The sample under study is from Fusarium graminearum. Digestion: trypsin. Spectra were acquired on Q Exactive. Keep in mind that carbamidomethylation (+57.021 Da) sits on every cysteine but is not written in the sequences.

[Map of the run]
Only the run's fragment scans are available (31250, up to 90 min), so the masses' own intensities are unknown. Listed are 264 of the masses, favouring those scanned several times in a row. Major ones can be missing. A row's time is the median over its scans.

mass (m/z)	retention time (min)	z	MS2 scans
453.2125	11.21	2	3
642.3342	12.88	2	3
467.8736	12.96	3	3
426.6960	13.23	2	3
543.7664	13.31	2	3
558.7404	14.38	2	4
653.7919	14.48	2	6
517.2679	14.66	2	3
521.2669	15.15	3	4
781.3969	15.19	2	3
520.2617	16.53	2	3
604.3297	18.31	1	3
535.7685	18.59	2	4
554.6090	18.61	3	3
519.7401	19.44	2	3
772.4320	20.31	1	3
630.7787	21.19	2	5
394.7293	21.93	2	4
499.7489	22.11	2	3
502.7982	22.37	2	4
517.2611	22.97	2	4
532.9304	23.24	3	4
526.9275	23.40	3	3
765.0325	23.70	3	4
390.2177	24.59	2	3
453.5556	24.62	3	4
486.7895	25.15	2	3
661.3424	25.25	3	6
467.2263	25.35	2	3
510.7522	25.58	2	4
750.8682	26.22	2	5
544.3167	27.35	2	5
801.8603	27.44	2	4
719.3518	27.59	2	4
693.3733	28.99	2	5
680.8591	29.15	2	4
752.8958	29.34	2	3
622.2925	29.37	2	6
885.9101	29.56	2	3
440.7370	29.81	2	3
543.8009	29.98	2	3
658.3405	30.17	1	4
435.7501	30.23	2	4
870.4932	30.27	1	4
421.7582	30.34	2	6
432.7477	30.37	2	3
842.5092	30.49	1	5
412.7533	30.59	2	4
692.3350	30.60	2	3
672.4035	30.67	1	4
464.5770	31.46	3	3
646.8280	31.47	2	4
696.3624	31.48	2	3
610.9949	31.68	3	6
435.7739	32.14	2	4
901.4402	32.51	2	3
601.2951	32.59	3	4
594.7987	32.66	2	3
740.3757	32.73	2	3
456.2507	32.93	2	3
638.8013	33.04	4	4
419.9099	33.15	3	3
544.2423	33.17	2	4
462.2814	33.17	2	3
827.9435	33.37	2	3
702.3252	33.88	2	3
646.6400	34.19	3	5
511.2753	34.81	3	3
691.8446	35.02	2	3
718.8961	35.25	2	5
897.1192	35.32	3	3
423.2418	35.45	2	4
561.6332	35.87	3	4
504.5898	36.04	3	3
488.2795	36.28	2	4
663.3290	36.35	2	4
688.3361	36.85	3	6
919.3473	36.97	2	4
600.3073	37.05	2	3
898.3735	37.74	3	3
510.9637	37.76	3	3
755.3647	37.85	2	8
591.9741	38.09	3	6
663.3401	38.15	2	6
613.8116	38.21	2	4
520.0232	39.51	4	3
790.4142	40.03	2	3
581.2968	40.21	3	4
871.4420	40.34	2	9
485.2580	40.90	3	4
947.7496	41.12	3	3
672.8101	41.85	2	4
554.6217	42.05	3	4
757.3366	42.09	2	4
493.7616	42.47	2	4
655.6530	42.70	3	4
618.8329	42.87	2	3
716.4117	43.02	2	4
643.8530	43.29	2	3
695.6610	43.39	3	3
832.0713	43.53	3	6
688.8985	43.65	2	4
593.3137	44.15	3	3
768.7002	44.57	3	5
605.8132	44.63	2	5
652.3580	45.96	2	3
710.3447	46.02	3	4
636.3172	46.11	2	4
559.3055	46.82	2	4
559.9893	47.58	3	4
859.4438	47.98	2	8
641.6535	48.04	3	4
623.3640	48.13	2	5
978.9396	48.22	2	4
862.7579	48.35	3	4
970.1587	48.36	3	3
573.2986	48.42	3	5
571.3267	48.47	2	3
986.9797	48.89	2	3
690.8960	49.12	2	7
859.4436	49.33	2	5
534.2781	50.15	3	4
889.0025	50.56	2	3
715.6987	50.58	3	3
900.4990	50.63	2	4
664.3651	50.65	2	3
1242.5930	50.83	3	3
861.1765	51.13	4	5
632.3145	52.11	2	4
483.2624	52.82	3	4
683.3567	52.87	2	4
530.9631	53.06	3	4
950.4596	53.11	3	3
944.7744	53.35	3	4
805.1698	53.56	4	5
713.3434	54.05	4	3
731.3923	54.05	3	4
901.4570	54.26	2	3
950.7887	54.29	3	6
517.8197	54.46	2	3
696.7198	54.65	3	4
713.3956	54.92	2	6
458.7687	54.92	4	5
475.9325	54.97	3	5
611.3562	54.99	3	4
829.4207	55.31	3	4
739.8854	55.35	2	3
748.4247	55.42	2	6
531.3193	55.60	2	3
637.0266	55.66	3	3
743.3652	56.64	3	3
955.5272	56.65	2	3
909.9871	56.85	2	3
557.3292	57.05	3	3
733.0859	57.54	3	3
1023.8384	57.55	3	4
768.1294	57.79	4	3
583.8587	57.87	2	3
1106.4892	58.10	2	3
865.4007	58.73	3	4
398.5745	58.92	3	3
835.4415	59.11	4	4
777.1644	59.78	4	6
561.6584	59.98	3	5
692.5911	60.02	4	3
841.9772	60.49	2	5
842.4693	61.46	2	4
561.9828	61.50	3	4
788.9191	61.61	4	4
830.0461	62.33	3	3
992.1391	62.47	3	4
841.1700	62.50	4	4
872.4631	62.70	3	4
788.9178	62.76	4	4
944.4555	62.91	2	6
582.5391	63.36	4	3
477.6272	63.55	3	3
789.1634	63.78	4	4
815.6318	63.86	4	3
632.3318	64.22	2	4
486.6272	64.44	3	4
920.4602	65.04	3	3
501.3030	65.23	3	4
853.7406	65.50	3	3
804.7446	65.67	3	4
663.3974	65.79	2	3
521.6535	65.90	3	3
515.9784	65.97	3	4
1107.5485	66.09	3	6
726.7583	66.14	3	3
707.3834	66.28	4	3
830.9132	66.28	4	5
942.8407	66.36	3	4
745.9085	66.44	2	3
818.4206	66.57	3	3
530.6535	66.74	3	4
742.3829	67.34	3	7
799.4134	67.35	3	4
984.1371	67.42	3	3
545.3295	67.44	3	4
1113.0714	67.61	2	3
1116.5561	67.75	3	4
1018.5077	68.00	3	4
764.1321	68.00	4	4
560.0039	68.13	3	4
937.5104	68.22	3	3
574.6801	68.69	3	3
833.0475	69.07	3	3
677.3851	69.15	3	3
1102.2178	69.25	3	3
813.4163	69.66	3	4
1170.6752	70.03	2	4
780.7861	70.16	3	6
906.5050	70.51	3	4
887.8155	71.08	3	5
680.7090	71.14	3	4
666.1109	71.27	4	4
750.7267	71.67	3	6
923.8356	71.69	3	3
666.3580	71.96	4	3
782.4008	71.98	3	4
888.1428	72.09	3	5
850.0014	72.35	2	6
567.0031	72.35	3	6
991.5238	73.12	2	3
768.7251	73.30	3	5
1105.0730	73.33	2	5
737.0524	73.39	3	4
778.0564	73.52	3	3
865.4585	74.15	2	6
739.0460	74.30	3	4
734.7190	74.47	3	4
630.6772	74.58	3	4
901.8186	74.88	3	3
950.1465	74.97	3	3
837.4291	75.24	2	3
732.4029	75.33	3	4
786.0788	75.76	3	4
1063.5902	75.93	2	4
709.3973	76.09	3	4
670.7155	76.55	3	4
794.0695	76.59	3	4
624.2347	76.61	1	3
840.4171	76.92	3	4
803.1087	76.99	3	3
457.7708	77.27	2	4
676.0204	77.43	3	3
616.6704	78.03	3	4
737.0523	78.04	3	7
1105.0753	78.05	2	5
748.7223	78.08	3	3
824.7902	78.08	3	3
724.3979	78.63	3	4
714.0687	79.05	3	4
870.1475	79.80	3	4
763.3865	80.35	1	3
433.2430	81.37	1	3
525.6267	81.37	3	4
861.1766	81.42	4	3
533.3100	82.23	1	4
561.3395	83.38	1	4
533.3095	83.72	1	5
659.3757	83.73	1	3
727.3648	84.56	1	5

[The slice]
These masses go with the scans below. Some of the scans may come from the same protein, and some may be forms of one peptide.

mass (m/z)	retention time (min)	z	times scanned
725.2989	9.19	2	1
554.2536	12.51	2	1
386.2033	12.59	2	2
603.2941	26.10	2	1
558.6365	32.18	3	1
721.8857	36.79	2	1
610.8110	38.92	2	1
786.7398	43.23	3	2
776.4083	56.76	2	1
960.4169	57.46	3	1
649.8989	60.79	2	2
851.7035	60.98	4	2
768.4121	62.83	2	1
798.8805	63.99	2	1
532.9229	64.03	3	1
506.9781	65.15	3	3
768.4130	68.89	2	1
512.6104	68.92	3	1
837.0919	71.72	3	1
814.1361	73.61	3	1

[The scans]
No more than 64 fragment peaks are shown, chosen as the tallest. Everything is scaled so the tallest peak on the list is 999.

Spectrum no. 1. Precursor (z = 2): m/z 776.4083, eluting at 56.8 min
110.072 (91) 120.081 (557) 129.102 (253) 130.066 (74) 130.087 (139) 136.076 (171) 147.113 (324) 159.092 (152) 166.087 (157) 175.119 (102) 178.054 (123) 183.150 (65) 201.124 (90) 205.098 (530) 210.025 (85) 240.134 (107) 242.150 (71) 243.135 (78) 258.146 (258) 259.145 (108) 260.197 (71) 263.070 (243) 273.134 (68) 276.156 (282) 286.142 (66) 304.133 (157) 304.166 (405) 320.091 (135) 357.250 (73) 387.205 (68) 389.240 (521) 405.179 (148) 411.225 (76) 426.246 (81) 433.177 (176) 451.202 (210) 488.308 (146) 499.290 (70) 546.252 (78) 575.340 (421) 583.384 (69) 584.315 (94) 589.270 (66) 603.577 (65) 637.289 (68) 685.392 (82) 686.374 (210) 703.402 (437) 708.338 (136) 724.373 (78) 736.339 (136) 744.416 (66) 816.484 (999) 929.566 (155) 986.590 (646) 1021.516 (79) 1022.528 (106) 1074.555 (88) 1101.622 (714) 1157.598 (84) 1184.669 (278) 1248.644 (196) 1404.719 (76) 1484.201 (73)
Leading candidate: FGVM[Oxidation]DGIIQSVLEK
P(correct): 0.99
From: arginyltransferase (MDCFG202_LOCUS259991, A0A9N8WR09, Gibberella zeae)
Fragment annotation:
y1: 147.113
y2: 276.156
y3: 389.240
y4: 488.308
y5: 575.340
y6: 703.402
y7: 816.484
y8: 929.566
y9: 986.590
y10: 1101.622
y11: 1248.644
b2: 205.098
b3: 304.166
b4: 451.202
b7: 736.339
y1-H2O: 129.102
y1-NH3: 130.087
y2-H2O: 258.146
y6-H2O: 685.392
y6-NH3: 686.374
b4-CH4SO: 387.205
a7: 708.338
IQ internal: 242.150
LE internal: 243.135
M[Oxidation]D internal: 263.070
DGI internal: 286.142
GVM[Oxidation] internal: 304.133
M[Oxidation]DG internal: 320.091
M[Oxidation]DGI internal: 433.177
immonium F: 120.081

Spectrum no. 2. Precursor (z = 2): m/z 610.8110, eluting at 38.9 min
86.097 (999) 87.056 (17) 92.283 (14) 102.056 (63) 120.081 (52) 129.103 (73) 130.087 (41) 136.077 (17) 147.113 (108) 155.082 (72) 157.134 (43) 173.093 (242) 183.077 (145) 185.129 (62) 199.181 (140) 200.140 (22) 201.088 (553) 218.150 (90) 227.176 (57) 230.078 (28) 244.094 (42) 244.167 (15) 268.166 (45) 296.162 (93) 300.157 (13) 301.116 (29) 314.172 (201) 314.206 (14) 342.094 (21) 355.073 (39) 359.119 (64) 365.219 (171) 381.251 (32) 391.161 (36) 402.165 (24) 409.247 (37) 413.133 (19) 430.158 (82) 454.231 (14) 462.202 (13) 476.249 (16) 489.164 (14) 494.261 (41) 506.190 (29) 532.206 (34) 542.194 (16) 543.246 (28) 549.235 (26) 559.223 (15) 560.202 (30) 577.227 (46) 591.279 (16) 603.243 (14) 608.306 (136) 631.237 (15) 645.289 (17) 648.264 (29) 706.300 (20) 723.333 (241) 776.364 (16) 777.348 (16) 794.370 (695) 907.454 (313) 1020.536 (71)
Leading candidate: EALLADNEFAK
P(correct): 0.99
From: arginyltransferase (MDCFG202_LOCUS259991, A0A9N8WR09, Gibberella zeae)
Fragment annotation:
y1: 147.113
y2: 218.150
y3: 365.219
y4: 494.261
y5: 608.306
y6: 723.333
y7: 794.370
y8: 907.454
y8²⁺: 454.231
y9: 1020.536
b2: 201.088
b3: 314.172
y1-H2O: 129.103
y1-NH3: 130.087
y2-H2O: 200.140
y4-H2O: 476.249
y5-NH3: 591.279
y6-NH3: 706.300
y7-H2O: 776.364
y7-NH3: 777.348
b2-H2O: 183.077
b3-H2O: 296.162
b4-H2O: 409.247
a1: 102.056
a2: 173.093
AL-CO internal: 157.134
AL internal: 185.129
LL-CO internal: 199.181
LL internal: 227.176
DN internal: 230.078
NE internal: 244.094
LAD internal: 300.157
ADN internal: 301.116
DNE internal: 359.119
NEF internal: 391.161
ADNE internal: 430.158
NEFA internal: 462.202
DNEF internal: 506.190
immonium L/I: 86.097
immonium N: 87.056
immonium F: 120.081

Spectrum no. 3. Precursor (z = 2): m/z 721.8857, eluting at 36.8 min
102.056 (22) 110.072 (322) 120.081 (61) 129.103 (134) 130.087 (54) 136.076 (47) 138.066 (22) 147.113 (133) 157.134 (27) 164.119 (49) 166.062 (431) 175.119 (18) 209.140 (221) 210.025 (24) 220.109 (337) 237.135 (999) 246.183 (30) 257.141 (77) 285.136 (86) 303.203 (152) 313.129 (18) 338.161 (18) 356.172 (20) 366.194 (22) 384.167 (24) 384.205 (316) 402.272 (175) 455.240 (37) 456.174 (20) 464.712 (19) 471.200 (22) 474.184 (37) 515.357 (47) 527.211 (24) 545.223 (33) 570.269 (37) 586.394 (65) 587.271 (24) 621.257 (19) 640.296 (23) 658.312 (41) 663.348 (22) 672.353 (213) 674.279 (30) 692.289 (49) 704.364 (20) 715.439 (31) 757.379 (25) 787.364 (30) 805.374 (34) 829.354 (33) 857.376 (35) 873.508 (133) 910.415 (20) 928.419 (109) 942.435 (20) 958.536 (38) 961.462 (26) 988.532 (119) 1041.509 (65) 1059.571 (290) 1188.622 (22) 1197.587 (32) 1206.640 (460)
Leading candidate: VHFADGTEAIVGVK
P(correct): 0.99
From: arginyltransferase (MDCFG202_LOCUS259991, A0A9N8WR09, Gibberella zeae)
Fragment annotation:
y1: 147.113
y2: 246.183
y3: 303.203
y4: 402.272
y5: 515.357
y6: 586.394
y7: 715.439
y9: 873.508
y10: 988.532
y11: 1059.571
y12: 1206.640
y13²⁺: 672.353
b2: 237.135
b3: 384.205
b4: 455.240
b5: 570.269
b8: 857.376
b9: 928.419
b9²⁺: 464.712
b10: 1041.509
b12: 1197.587
y1-H2O: 129.103
y1-NH3: 130.087
y12-H2O: 1188.622
y13-H2O²⁺: 663.348
b3-H2O: 366.194
b9-H2O: 910.415
a2: 209.140
HF-CO internal: 257.141
HF internal: 285.136
HFA internal: 356.172
HFAD internal: 471.200
immonium E: 102.056
immonium H: 110.072
immonium F: 120.081

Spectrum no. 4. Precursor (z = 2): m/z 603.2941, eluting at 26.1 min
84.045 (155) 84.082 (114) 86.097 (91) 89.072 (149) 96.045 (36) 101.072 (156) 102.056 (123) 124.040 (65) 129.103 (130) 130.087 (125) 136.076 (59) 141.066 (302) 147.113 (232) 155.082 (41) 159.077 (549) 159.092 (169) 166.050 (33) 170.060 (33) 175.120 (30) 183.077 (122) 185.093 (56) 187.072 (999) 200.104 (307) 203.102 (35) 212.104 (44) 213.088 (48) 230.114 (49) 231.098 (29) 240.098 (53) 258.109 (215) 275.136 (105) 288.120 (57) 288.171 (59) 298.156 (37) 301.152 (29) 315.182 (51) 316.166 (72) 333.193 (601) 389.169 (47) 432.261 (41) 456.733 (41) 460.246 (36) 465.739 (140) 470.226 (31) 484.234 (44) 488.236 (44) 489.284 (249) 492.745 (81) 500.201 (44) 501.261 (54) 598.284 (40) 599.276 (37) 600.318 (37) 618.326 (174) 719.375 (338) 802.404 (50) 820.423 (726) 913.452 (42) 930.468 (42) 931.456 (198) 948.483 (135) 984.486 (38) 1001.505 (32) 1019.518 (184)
Leading candidate: GEAQTTEGVWK
P(correct): 0.99
From: arginyltransferase (MDCFG202_LOCUS259991, A0A9N8WR09, Gibberella zeae)
Fragment annotation:
y1: 147.113
y2: 333.193
y3: 432.261
y4: 489.284
y5: 618.326
y6: 719.375
y7: 820.423
y8: 948.483
y9: 1019.518
b2: 187.072
b3: 258.109
y1-H2O: 129.103
y1-NH3: 130.087
y2-H2O: 315.182
y2-NH3: 316.166
y5-H2O: 600.318
y5-NH3²⁺: 301.152
y7-H2O: 802.404
y8-H2O: 930.468
y8-NH3: 931.456
y8-H2O²⁺: 465.739
y9-H2O: 1001.505
y9-H2O²⁺: 501.261
b3-H2O: 240.098
a2: 159.077
a3: 230.114
TT-H2O internal: 185.093
AQ internal: 200.104
TT internal: 203.102
TE-H2O internal: 213.088
TE internal: 231.098
TEG internal: 288.120
TTEG internal: 389.169
immonium E-H2O: 84.045
immonium K-NH3: 84.082
immonium Q: 101.072
immonium E: 102.056
immonium W: 159.092

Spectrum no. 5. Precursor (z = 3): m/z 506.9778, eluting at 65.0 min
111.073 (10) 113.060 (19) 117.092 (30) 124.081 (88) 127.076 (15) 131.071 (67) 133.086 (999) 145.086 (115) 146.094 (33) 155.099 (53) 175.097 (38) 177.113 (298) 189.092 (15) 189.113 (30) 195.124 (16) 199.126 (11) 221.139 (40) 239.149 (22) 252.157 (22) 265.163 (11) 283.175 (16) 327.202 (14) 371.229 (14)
Leading candidate: no reliable match

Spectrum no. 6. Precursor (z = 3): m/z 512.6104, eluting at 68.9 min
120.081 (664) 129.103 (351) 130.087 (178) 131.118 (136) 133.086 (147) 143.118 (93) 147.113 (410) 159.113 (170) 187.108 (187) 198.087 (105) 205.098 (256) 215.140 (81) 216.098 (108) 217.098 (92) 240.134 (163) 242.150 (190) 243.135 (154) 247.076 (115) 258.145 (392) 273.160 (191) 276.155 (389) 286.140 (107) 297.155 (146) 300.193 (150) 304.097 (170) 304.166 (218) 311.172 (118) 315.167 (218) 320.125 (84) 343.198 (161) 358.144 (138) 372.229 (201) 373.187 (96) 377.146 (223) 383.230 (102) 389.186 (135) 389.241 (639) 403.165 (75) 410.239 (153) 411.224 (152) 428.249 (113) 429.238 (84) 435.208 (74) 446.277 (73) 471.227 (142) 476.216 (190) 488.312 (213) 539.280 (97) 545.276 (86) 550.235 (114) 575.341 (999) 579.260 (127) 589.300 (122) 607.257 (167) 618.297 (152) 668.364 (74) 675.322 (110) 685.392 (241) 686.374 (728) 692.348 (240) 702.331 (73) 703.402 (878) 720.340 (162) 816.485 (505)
Relative to scan 1, the neutral mass is about 15.99 Da lighter. Recurring here: scan 1's b3, y1, y2, y3, y4, y5, y6 and y7. Moved by the same mass: that scan's b4 to 435.208, b7 to 720.340.
Leading candidate: FGVMDGIIQSVLEK
P(correct): 0.99
From: arginyltransferase (MDCFG202_LOCUS259991, A0A9N8WR09, Gibberella zeae)
Fragment annotation:
y1: 147.113
y2: 276.155
y3: 389.241
y4: 488.312
y5: 575.341
y6: 703.402
y7: 816.485
b2: 205.098
b3: 304.166
b4: 435.208
b5: 550.235
b6: 607.257
b7: 720.340
y1-H2O: 129.103
y1-NH3: 130.087
y2-H2O: 258.145
y6-H2O: 685.392
y6-NH3: 686.374
y6-H2O²⁺: 343.198
b7-H2O: 702.331
a6: 579.260
a7: 692.348
SV-CO internal: 159.113
SV internal: 187.108
QS-H2O internal: 198.087
LE-CO internal: 215.140
QS internal: 216.098
IQ internal: 242.150
LE internal: 243.135
MD internal: 247.076
DGI internal: 286.140
QSV-H2O internal: 297.155
SVL internal: 300.193
MDG internal: 304.097
QSV internal: 315.167
GVMD internal: 403.165
IQSV internal: 428.249
SVLE internal: 429.238
immonium F: 120.081

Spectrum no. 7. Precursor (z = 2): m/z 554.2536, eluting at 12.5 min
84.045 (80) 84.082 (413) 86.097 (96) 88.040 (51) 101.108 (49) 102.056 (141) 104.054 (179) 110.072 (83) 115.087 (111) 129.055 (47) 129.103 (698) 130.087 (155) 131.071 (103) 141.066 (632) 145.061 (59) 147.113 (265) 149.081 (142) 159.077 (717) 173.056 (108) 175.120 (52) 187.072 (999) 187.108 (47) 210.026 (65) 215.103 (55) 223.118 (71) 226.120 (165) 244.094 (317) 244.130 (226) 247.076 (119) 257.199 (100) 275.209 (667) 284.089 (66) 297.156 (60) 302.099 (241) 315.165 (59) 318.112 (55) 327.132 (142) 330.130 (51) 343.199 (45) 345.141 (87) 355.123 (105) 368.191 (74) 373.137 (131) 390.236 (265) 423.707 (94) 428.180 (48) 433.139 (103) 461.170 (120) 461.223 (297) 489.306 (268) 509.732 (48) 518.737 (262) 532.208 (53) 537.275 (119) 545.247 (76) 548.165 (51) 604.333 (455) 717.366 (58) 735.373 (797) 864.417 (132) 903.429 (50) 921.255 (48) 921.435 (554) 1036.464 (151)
Leading candidate: ADGEMDVDKK
P(correct): 0.99
From: arginyltransferase (MDCFG202_LOCUS259991, A0A9N8WR09, Gibberella zeae)
Fragment annotation:
y1: 147.113
y2: 275.209
y3: 390.236
y4: 489.306
y5: 604.333
y6: 735.373
y6²⁺: 368.191
y7: 864.417
y8: 921.435
y8²⁺: 461.223
y9: 1036.464
y9²⁺: 518.737
b2: 187.072
b3: 244.094
b4: 373.137
y1-H2O: 129.103
y1-NH3: 130.087
y2-H2O: 257.199
y6-H2O: 717.366
y7-H2O²⁺: 423.707
y8-H2O: 903.429
y9-H2O²⁺: 509.732
b4-H2O: 355.123
a2: 159.077
a4: 345.141
prec-H2O²⁺: 545.247
DG-CO internal: 145.061
DG internal: 173.056
DV-CO internal: 187.108
DV internal: 215.103
DK internal: 244.130
MD internal: 247.076
DGE-H2O internal: 284.089
DGE internal: 302.099
GEM internal: 318.112
DVD internal: 330.130
VDK internal: 343.199
DGEM internal: 433.139
MDVD internal: 461.170
immonium E-H2O: 84.045
immonium K-NH3: 84.082
immonium D: 88.040
immonium K: 101.108
immonium E: 102.056
immonium M: 104.054

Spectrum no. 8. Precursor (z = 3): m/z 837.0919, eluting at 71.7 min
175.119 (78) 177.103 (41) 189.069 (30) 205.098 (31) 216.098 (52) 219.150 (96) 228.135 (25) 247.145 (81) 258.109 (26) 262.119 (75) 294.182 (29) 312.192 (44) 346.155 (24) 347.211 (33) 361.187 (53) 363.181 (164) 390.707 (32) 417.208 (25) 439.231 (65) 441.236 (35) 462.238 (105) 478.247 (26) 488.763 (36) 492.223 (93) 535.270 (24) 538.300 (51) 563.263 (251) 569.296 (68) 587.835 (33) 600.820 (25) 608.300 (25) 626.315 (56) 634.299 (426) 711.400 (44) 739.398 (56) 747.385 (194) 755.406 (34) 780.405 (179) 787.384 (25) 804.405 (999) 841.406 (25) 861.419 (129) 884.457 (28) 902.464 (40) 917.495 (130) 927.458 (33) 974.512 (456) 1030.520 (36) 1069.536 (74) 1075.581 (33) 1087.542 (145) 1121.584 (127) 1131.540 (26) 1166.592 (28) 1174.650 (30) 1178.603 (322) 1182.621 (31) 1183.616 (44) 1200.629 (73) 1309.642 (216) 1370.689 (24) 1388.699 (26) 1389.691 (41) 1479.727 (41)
Leading candidate: no peptide assigned

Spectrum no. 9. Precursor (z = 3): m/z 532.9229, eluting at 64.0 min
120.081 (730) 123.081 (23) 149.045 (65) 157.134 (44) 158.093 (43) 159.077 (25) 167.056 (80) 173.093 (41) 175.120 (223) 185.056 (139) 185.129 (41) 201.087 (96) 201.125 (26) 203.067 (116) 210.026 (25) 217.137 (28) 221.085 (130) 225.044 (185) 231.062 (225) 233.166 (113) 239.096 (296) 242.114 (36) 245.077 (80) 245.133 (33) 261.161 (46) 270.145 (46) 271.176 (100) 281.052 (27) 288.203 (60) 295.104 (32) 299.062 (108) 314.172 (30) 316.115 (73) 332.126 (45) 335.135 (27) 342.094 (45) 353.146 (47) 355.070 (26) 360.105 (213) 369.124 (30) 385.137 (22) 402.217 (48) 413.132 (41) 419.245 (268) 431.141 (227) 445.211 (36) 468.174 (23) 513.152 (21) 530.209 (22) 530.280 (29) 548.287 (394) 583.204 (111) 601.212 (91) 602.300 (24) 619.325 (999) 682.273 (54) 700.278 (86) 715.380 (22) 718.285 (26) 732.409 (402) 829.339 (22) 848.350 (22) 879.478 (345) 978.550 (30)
Leading candidate: DDEASTVFLAEMLR
P(correct): 0.99
From: arginyltransferase (MDCFG202_LOCUS259991, A0A9N8WR09, Gibberella zeae)
Fragment annotation:
y1: 175.120
y2: 288.203
y3: 419.245
y4: 548.287
y5: 619.325
y6: 732.409
y7: 879.478
y8: 978.550
b2: 231.062
b3: 360.105
b4: 431.141
b7: 718.285
y1-NH3: 158.093
y2-NH3: 271.176
y3-NH3: 402.217
y4-H2O: 530.280
y5-NH3: 602.300
y6-NH3: 715.380
b3-H2O: 342.094
b4-H2O: 413.132
b6-H2O: 601.212
b7-H2O: 700.278
a2: 203.067
LA-CO internal: 157.134
AS internal: 159.077
EA-CO internal: 173.093
LA internal: 185.129
EA internal: 201.087
TV internal: 201.125
ML-CO internal: 217.137
FL-CO internal: 233.166
DE internal: 245.077
ML internal: 245.133
FL internal: 261.161
LAE internal: 314.172
DEA internal: 316.115
AEM internal: 332.126
LAEM internal: 445.211
immonium F: 120.081

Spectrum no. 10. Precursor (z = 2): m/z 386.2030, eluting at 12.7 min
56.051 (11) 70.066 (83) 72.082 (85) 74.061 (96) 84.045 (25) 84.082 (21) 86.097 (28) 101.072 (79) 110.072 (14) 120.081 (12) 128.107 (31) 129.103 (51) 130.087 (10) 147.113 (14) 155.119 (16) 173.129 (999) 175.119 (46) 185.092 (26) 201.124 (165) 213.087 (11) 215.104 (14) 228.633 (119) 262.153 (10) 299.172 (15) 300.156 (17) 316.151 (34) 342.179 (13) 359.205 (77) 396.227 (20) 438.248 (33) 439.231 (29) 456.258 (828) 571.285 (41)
Leading candidate: TVDPPSR
P(correct): 0.99
From: arginyltransferase (MDCFG202_LOCUS259991, A0A9N8WR09, Gibberella zeae)
Fragment annotation:
y1: 175.119
y2: 262.153
y3: 359.205
y4: 456.258
y4²⁺: 228.633
y5: 571.285
b2: 201.124
b3: 316.151
y3-NH3: 342.179
y4-H2O: 438.248
y4-NH3: 439.231
a1: 74.061
a2: 173.129
PS internal: 185.092
DP internal: 213.087
VD internal: 215.104
immonium P: 70.066
immonium V: 72.082

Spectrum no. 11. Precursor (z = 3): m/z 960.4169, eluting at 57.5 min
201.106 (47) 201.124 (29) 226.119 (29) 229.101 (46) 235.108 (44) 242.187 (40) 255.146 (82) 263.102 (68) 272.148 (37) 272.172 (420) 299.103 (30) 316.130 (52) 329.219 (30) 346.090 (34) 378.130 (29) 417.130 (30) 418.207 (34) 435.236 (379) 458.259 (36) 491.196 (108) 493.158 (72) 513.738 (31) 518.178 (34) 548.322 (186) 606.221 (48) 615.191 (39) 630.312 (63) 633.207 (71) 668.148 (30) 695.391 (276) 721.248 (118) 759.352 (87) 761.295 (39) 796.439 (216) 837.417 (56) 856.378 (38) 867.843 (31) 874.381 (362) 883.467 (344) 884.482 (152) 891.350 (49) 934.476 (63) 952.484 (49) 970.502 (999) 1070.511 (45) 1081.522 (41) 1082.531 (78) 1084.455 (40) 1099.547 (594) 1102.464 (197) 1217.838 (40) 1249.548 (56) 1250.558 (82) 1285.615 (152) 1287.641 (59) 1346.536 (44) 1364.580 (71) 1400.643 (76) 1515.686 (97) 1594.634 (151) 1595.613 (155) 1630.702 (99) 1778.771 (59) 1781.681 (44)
Leading candidate: LKSEGDEDPMFDDDWESSTFLYPR
P(correct): 0.99
From: arginyltransferase (MDCFG202_LOCUS259991, A0A9N8WR09, Gibberella zeae)
Fragment annotation:
y2: 272.172
y3: 435.236
y4: 548.322
y5: 695.391
y6: 796.439
y7: 883.467
y8: 970.502
y9: 1099.547
y10: 1285.615
y11: 1400.643
y12: 1515.686
y13: 1630.702
b2: 242.187
b3: 329.219
b4: 458.259
b6: 630.312
b7: 759.352
b8: 874.381
b10: 1102.464
b11: 1249.548
b12: 1364.580
b14: 1594.634
y2-NH3: 255.146
y3-NH3: 418.207
y8-H2O: 952.484
y9-H2O: 1081.522
y9-NH3: 1082.531
b8-H2O: 856.378
b10-H2O: 1084.455
PM-CO internal: 201.106
PM internal: 229.101
FD-CO internal: 235.108
FD internal: 263.102
WE internal: 316.130
DDD internal: 346.090
FDD internal: 378.130
GDED internal: 417.130
DPMF internal: 491.196
FDDD internal: 493.158
PMFDD internal: 606.221
PMFDDD internal: 721.248
b11 M+1: 1250.558

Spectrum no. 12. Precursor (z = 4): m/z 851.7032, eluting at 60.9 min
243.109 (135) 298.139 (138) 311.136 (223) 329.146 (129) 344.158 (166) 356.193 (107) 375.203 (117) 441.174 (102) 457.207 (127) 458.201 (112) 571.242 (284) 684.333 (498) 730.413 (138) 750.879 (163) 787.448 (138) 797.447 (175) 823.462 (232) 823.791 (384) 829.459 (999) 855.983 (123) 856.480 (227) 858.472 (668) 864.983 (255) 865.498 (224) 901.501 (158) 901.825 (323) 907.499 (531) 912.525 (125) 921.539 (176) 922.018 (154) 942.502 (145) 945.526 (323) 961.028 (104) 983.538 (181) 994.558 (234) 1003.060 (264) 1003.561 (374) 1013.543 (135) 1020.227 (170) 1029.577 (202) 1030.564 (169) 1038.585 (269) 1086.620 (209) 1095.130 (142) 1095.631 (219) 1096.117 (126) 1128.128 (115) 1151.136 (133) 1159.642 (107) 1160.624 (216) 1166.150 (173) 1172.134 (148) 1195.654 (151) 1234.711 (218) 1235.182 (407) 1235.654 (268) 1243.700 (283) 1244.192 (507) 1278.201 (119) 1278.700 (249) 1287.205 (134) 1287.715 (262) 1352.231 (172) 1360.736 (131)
Leading candidate: [Acetyl]-ASQQNLFSPAELAYLHQSLSLRPPIRPDGR
P(correct): 0.90
From: arginyltransferase (MDCFG202_LOCUS259991, A0A9N8WR09, Gibberella zeae)
Fragment annotation:
y8: 907.499
y15²⁺: 864.983
y16²⁺: 921.539
y17²⁺: 1003.060
y18²⁺: 1038.585
y19²⁺: 1095.130
y19³⁺: 730.413
y20²⁺: 1159.642
y22²⁺: 1243.700
y22³⁺: 829.459
y23²⁺: 1287.205
y23³⁺: 858.472
y24²⁺: 1360.736
b3: 329.146
b4: 457.207
b5: 571.242
b6: 684.333
y14-H2O²⁺: 787.448
y15-H2O²⁺: 855.983
y15-NH3²⁺: 856.480
y16-H2O²⁺: 912.525
y17-NH3²⁺: 994.558
y18-H2O²⁺: 1029.577
y19-NH3²⁺: 1086.620
y20-NH3²⁺: 1151.136
y22-NH3²⁺: 1235.182
y23-H2O²⁺: 1278.201
y23-NH3²⁺: 1278.700
y24-NH3²⁺: 1352.231
b3-H2O: 311.136
QN internal: 243.109
PAE internal: 298.139
SQQ internal: 344.158
QNL internal: 356.193
NLF internal: 375.203
SQQN internal: 458.201
y17²⁺ M+1: 1003.561
y19²⁺ M+1: 1095.631
y22²⁺ M+1: 1244.192
y23²⁺ M+1: 1287.715

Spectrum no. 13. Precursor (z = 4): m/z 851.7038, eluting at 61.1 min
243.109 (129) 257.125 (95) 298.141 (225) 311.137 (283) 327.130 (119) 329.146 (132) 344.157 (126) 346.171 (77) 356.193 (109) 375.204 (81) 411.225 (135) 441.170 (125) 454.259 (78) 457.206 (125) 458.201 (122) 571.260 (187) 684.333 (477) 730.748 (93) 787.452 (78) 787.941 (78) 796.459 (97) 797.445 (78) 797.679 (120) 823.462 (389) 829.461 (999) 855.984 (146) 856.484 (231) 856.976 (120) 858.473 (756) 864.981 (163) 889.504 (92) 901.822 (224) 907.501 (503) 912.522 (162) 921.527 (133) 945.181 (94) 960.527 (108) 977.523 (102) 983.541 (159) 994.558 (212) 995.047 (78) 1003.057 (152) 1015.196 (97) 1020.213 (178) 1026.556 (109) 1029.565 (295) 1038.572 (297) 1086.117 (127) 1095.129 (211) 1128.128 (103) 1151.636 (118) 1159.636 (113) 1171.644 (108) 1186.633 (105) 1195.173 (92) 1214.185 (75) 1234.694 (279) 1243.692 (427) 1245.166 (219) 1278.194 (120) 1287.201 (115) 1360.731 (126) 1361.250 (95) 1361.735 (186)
The same precursor as scan 12 and at about the same time. Recurring here: scan 12's y18²⁺, y19²⁺, y20²⁺, y22²⁺, y22³⁺, y23²⁺, y23³⁺ and y24²⁺.
Leading candidate: [Acetyl]-ASQQNLFSPAELAYLHQSLSLRPPIRPDGR
P(correct): 0.99
From: arginyltransferase (MDCFG202_LOCUS259991, A0A9N8WR09, Gibberella zeae)
Fragment annotation:
y8: 907.501
y8²⁺: 454.259
y14²⁺: 796.459
y15²⁺: 864.981
y16²⁺: 921.527
y17²⁺: 1003.057
y18²⁺: 1038.572
y19²⁺: 1095.129
y20²⁺: 1159.636
y21²⁺: 1195.173
y22²⁺: 1243.692
y22³⁺: 829.461
y23²⁺: 1287.201
y23³⁺: 858.473
y24²⁺: 1360.731
y25³⁺: 945.181
b3: 329.146
b4: 457.206
b6: 684.333
y8-H2O: 889.504
y14-H2O²⁺: 787.452
y14-NH3²⁺: 787.941
y15-H2O²⁺: 855.984
y15-NH3²⁺: 856.484
y16-H2O²⁺: 912.522
y17-NH3²⁺: 994.558
y18-H2O²⁺: 1029.565
y19-H2O²⁺: 1086.117
y21-NH3²⁺: 1186.633
y22-H2O²⁺: 1234.694
y23-H2O²⁺: 1278.194
b3-H2O: 311.137
QN internal: 243.109
QQ internal: 257.125
PAE internal: 298.141
SQQ internal: 344.157
QNL internal: 356.193
NLF internal: 375.204
PAEL internal: 411.225
SQQN internal: 458.201

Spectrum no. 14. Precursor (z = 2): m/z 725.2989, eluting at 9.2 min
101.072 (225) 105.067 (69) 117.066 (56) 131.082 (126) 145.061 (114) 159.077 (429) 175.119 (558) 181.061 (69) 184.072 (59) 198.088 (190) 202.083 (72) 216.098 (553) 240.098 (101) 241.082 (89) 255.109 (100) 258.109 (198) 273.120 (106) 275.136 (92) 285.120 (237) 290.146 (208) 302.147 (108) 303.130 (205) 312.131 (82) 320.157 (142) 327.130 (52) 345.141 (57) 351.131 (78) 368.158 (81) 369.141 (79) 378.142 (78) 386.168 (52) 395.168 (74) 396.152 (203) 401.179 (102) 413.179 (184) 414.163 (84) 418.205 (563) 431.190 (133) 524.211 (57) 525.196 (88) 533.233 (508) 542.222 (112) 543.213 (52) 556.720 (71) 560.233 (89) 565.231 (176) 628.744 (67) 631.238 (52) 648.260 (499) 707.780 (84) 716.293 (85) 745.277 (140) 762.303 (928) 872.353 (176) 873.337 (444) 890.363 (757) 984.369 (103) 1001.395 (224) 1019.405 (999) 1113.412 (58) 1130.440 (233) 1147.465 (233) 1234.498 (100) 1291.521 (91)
Leading candidate: TGGSQEQNDDQDR
P(correct): 0.99
From: arginyltransferase (MDCFG202_LOCUS259991, A0A9N8WR09, Gibberella zeae)
Fragment annotation:
y1: 175.119
y2: 290.146
y3: 418.205
y4: 533.233
y5: 648.260
y6: 762.303
y7: 890.363
y8: 1019.405
y9: 1147.465
y10: 1234.498
y11: 1291.521
b2: 159.077
b3: 216.098
b4: 303.130
b5: 431.190
b6: 560.233
y2-NH3: 273.120
y3-NH3: 401.179
y5-NH3: 631.238
y6-NH3: 745.277
y7-H2O: 872.353
y7-NH3: 873.337
y8-H2O: 1001.395
y9-NH3: 1130.440
y9-H2O²⁺: 565.231
b3-H2O: 198.088
b4-H2O: 285.120
b5-H2O: 413.179
b5-NH3: 414.163
b6-H2O: 542.222
a2: 131.082
a4: 275.136
prec-H2O²⁺: 716.293
GS-CO internal: 117.066
GS internal: 145.061
GGS-H2O internal: 184.072
GGS internal: 202.083
QE-H2O internal: 240.098
QE internal: 258.109
SQE-H2O internal: 327.130
SQE internal: 345.141
QEQ-H2O internal: 368.158
QEQ internal: 386.168
immonium Q: 101.072

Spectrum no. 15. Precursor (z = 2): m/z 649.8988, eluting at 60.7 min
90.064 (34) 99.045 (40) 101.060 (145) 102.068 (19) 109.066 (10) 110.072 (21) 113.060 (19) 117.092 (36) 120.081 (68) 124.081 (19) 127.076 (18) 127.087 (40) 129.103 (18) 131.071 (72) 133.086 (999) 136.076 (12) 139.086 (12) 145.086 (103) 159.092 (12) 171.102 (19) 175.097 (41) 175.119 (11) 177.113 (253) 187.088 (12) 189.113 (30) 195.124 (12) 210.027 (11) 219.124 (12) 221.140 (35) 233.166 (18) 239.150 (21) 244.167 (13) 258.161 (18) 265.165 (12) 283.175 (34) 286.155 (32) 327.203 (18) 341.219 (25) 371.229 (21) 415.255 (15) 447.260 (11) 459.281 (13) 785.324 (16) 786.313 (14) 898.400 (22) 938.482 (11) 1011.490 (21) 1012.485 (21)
Leading candidate: none found

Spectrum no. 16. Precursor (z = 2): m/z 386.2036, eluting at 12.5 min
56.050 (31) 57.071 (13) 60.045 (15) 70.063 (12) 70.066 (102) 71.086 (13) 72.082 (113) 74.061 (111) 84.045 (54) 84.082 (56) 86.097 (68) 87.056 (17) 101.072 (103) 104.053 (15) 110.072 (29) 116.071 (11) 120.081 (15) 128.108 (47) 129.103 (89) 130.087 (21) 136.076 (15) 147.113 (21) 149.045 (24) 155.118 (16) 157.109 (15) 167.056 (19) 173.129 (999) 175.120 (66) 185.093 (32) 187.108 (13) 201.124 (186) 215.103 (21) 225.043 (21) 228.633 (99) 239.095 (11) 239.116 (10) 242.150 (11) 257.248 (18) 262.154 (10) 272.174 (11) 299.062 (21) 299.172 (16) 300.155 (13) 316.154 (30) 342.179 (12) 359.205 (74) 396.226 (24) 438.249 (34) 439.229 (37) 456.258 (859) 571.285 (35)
Same precursor as scan 10 and at about the same time. Recurring here: that scan's b2, b3, y1, y2, y3, y4, y4²⁺ and y5.
Leading candidate: TVDPPSR
P(correct): 0.99
From: arginyltransferase (MDCFG202_LOCUS259991, A0A9N8WR09, Gibberella zeae)
Fragment annotation:
y1: 175.120
y2: 262.154
y3: 359.205
y4: 456.258
y4²⁺: 228.633
y5: 571.285
b2: 201.124
b3: 316.154
y1-H2O: 157.109
y3-NH3: 342.179
y4-H2O: 438.249
y4-NH3: 439.229
a1: 74.061
a2: 173.129
PS internal: 185.093
VD-CO internal: 187.108
VD internal: 215.103
immonium S: 60.045
immonium P: 70.066
immonium V: 72.082

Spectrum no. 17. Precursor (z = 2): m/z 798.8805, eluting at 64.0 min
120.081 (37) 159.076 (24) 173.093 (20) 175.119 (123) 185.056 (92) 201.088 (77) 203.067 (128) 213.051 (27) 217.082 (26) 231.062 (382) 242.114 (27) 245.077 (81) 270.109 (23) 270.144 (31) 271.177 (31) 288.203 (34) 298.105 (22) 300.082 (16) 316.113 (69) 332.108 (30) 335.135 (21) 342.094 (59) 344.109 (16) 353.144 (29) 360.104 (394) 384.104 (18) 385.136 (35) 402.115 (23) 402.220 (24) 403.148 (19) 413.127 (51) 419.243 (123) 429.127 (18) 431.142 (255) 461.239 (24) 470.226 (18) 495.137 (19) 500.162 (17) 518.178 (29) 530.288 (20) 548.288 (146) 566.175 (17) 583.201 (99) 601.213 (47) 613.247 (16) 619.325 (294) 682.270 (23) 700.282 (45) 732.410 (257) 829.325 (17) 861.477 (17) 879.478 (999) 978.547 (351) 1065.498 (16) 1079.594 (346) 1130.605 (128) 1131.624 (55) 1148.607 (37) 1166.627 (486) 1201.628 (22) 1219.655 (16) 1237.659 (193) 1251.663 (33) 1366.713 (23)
The same neutral mass as scan 9, in a different charge state and at about the same time. Recurring here: scan 9's y1, y2, y3, y4, y5, y6, y7 and y8.
Leading candidate: DDEASTVFLAEMLR
P(correct): 0.99
From: arginyltransferase (MDCFG202_LOCUS259991, A0A9N8WR09, Gibberella zeae)
Fragment annotation:
y1: 175.119
y2: 288.203
y3: 419.243
y4: 548.288
y5: 619.325
y6: 732.410
y7: 879.478
y8: 978.547
y9: 1079.594
y10: 1166.627
y11: 1237.659
y12: 1366.713
b2: 231.062
b3: 360.104
b4: 431.142
b5: 518.178
y2-NH3: 271.177
y3-NH3: 402.220
y10-H2O: 1148.607
y11-H2O: 1219.655
b2-H2O: 213.051
b3-H2O: 342.094
b4-H2O: 413.127
b5-H2O: 500.162
b6-H2O: 601.213
b7-H2O: 700.282
a2: 203.067
a3: 332.108
a4: 403.148
AS internal: 159.076
EA-CO internal: 173.093
EA internal: 201.088
DE-CO internal: 217.082
DE internal: 245.077
DEA-H2O internal: 298.105
DEA internal: 316.113
FLAE internal: 461.239
immonium F: 120.081

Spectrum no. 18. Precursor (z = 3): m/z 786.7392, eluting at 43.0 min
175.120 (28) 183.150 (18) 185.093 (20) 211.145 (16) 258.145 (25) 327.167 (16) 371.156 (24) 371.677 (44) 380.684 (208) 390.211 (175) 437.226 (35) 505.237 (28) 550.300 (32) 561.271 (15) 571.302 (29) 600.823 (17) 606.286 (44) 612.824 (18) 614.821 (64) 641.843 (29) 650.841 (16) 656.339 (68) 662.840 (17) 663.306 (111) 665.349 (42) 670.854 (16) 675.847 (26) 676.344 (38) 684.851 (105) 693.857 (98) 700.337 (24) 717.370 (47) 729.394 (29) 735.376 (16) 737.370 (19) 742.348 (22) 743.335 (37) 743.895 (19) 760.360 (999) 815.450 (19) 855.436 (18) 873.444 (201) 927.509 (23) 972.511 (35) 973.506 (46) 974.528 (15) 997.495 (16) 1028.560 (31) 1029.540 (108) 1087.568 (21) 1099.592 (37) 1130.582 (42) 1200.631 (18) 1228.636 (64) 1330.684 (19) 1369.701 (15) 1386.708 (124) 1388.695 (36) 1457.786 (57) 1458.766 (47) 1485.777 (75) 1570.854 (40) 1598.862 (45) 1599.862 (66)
Leading candidate: SPTQFRPLTAETGVLPGTN[Deamidated]GSAR
P(correct): 0.99
From: arginyltransferase (MDCFG202_LOCUS259991, A0A9N8WR09, Gibberella zeae)
Fragment annotation:
y1: 175.120
y4: 390.211
y5: 505.237
y6: 606.286
y7: 663.306
y8: 760.360
y8²⁺: 380.684
y9: 873.444
y9²⁺: 437.226
y10: 972.511
y11: 1029.540
y12: 1130.582
y21²⁺: 1087.568
b2: 185.093
b5: 561.271
b6: 717.370
b8: 927.509
b9: 1028.560
b10: 1099.592
b10²⁺: 550.300
b11: 1228.636
b11²⁺: 614.821
b12²⁺: 665.349
b13: 1386.708
b13²⁺: 693.857
b14: 1485.777
b15: 1598.862
y8-H2O: 742.348
y8-NH3: 743.335
y8-H2O²⁺: 371.677
y9-H2O: 855.436
b6-NH3: 700.337
b12-H2O²⁺: 656.339
b13-H2O²⁺: 684.851
a3: 258.145
a14: 1457.786
a15: 1570.854
PL-CO internal: 183.150
PL internal: 211.145
PTQ internal: 327.167
PGTN[Deamidated] internal: 371.156
b15 M+1: 1599.862

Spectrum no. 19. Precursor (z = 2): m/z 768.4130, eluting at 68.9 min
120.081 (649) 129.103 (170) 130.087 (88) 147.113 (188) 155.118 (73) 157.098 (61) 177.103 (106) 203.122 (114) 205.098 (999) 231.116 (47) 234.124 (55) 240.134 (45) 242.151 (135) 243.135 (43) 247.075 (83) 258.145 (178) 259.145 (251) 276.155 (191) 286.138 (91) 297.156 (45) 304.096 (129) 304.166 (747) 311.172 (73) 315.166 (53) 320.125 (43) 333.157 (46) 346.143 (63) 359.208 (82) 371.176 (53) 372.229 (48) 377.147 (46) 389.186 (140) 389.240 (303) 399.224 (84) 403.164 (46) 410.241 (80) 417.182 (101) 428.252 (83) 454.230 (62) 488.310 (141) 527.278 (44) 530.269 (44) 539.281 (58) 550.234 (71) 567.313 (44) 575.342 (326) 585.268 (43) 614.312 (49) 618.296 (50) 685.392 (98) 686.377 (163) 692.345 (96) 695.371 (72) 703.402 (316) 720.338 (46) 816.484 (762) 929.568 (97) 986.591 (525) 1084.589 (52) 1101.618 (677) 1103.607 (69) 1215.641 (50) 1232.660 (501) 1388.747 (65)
Same neutral mass as scan 6, in a different charge state and at about the same time. Recurring here: that scan's b7, y1, y2, y3, y4, y5, y6 and y7.
Leading candidate: FGVMDGIIQSVLEK
P(correct): 0.99
From: arginyltransferase (MDCFG202_LOCUS259991, A0A9N8WR09, Gibberella zeae)
Fragment annotation:
y1: 147.113
y2: 276.155
y3: 389.240
y4: 488.310
y5: 575.342
y6: 703.402
y7: 816.484
y8: 929.568
y9: 986.591
y10: 1101.618
y11: 1232.660
y13: 1388.747
b2: 205.098
b3: 304.166
b5: 550.234
b7: 720.338
y1-H2O: 129.103
y1-NH3: 130.087
y2-H2O: 258.145
y6-H2O: 685.392
y6-NH3: 686.377
y10-NH3: 1084.589
y11-NH3: 1215.641
a2: 177.103
a7: 692.345
GV internal: 157.098
VM-CO internal: 203.122
VM internal: 231.116
IQ internal: 242.151
LE internal: 243.135
MD internal: 247.075
DGI internal: 286.138
QSV-H2O internal: 297.156
MDG internal: 304.096
QSV internal: 315.166
VMD internal: 346.143
DGII internal: 399.224
GVMD internal: 403.164
MDGI internal: 417.182
IQSV internal: 428.252
immonium F: 120.081

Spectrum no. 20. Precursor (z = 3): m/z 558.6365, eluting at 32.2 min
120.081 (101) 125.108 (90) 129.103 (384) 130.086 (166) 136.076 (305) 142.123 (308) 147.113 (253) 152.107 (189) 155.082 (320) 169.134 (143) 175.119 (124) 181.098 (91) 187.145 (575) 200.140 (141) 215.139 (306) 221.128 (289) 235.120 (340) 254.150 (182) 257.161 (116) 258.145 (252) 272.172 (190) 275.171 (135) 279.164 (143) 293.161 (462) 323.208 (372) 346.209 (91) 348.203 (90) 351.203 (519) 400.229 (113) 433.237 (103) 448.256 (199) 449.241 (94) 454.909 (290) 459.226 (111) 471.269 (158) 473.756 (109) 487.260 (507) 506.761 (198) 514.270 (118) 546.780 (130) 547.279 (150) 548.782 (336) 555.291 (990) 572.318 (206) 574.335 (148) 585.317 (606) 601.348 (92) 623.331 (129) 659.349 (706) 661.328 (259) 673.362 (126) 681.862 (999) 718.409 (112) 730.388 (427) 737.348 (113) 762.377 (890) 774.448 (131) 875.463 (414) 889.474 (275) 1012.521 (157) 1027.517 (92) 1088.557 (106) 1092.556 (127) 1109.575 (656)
Leading candidate: LTPPGVPHITNNSAQK
P(correct): 0.99
From: arginyltransferase (MDCFG202_LOCUS259991, A0A9N8WR09, Gibberella zeae)
Fragment annotation:
y1: 147.113
y2: 275.171
y3: 346.209
y4: 433.237
y5: 547.279
y6: 661.328
y7: 762.377
y8: 875.463
y9: 1012.521
y9²⁺: 506.761
y10: 1109.575
y10²⁺: 555.291
y13²⁺: 681.862
y13³⁺: 454.909
y14²⁺: 730.388
y14³⁺: 487.260
b2: 215.139
b8²⁺: 400.229
y1-H2O: 129.103
y1-NH3: 130.086
y2-H2O: 257.161
y2-NH3: 258.145
y10-NH3: 1092.556
y10-NH3²⁺: 546.780
b5-H2O: 448.256
a2: 187.145
PG internal: 155.082
PH internal: 235.120
PGV internal: 254.150
PHI internal: 348.203
PPGV internal: 351.203
PPGVPH internal: 585.317
PGVPHI internal: 601.348

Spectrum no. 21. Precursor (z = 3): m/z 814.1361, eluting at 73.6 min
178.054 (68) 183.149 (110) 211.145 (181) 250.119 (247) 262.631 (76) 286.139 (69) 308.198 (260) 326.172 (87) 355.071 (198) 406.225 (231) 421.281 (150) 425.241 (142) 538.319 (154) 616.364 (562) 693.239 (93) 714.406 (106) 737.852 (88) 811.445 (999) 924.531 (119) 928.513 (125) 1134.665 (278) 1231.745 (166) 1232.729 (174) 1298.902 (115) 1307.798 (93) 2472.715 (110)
Leading candidate: NYPVEVLLPLAPPLLPPNNTLR
P(correct): 0.60
Runners-up: other, probability 0.40
From: Gag1-like clamp domain-containing protein (FUG_LOCUS72817, A0A4U9EH10, Gibberella zeae), if the peptide is right
Fragment annotation:
y7: 811.445
y7²⁺: 406.225
y8: 924.531
y10: 1134.665
y11²⁺: 616.364
b8: 928.513
a2: 250.119
LP-CO internal: 183.149
LP internal: 211.145
PPL internal: 308.198
PVE internal: 326.172
PPLL internal: 421.281
PVEV internal: 425.241

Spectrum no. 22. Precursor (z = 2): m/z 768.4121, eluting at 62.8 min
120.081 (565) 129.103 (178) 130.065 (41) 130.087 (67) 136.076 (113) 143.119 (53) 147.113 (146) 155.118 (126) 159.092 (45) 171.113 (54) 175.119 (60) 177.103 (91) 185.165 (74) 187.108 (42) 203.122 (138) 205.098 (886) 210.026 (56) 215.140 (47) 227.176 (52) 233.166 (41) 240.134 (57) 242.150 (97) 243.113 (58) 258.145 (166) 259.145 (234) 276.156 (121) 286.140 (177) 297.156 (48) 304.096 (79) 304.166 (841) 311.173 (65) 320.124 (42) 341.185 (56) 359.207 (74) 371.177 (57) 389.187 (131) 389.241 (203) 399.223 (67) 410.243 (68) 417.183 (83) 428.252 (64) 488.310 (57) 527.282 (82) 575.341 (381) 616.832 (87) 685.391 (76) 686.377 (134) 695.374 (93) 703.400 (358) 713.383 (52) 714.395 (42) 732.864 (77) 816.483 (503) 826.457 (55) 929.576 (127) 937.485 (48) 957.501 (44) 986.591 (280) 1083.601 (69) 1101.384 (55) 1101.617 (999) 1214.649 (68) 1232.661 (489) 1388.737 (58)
The same neutral mass as scan 6, at another charge, but 6 min earlier. The peaks in common include that scan's b3, y1, y2, y3, y4, y5, y6 and y7.
Leading candidate: FGVMDGIIQSVLEK
P(correct): 0.99
From: arginyltransferase (MDCFG202_LOCUS259991, A0A9N8WR09, Gibberella zeae)
Fragment annotation:
y1: 147.113
y2: 276.156
y3: 389.241
y4: 488.310
y5: 575.341
y6: 703.400
y7: 816.483
y8: 929.576
y9: 986.591
y10: 1101.617
y11: 1232.661
y11²⁺: 616.832
y13: 1388.737
b2: 205.098
b3: 304.166
y1-H2O: 129.103
y1-NH3: 130.087
y2-H2O: 258.145
y6-H2O: 685.391
y6-NH3: 686.377
y10-H2O: 1083.601
y11-H2O: 1214.649
a2: 177.103
GI-CO internal: 143.119
GI internal: 171.113
SV internal: 187.108
II internal: 227.176
IQ internal: 242.150
DGI internal: 286.140
MDG internal: 304.096
DGII internal: 399.223
MDGI internal: 417.183
IQSV internal: 428.252
immonium F: 120.081

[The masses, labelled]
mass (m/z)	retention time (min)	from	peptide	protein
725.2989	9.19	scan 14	TGGSQEQNDDQDR	arginyltransferase (A0A9N8WR09)
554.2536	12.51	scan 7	ADGEMDVDKK	arginyltransferase (A0A9N8WR09)
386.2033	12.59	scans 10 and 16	TVDPPSR	arginyltransferase (A0A9N8WR09)
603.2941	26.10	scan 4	GEAQTTEGVWK	arginyltransferase (A0A9N8WR09)
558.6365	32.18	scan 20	LTPPGVPHITNNSAQK	arginyltransferase (A0A9N8WR09)
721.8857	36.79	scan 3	VHFADGTEAIVGVK	arginyltransferase (A0A9N8WR09)
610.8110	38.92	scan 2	EALLADNEFAK	arginyltransferase (A0A9N8WR09)
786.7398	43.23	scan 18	SPTQFRPLTAETGVLPGTN[Deamidated]GSAR	arginyltransferase (A0A9N8WR09)
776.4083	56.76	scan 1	FGVM[Oxidation]DGIIQSVLEK	arginyltransferase (A0A9N8WR09)
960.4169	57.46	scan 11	LKSEGDEDPMFDDDWESSTFLYPR	arginyltransferase (A0A9N8WR09)
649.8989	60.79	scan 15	not assigned	-
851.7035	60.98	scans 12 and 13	[Acetyl]-ASQQNLFSPAELAYLHQSLSLRPPIRPDGR	arginyltransferase (A0A9N8WR09)
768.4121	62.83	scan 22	FGVMDGIIQSVLEK	arginyltransferase (A0A9N8WR09)
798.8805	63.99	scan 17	DDEASTVFLAEMLR	arginyltransferase (A0A9N8WR09)
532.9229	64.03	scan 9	DDEASTVFLAEMLR	arginyltransferase (A0A9N8WR09)
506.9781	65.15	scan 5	likely an ethoxylated polymer, in a series 44.026 Da apart in neutral mass	-
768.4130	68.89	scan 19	FGVMDGIIQSVLEK	arginyltransferase (A0A9N8WR09)
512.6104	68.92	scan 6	FGVMDGIIQSVLEK	arginyltransferase (A0A9N8WR09)
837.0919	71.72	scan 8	not assigned	-
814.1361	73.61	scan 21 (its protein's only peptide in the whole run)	NYPVEVLLPLAPPLLPPNNTLR (uncertain)	Gag1-like clamp domain-containing protein (A0A4U9EH10), if the peptide is right (rests on one peptide)

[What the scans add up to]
- Scans 1, 2, 3, 4, 6, 7, 9, 10, 11, 12, 13, 14, 16, 17, 18, 19, 20 and 22: 12 peptides of arginyltransferase (MDCFG202_LOCUS259991, A0A9N8WR09, Gibberella zeae). These scans cover residues 397-463, 469-481, 498-522, 568-591, 642-651, 662-695 and 703-716 of its 733 residues.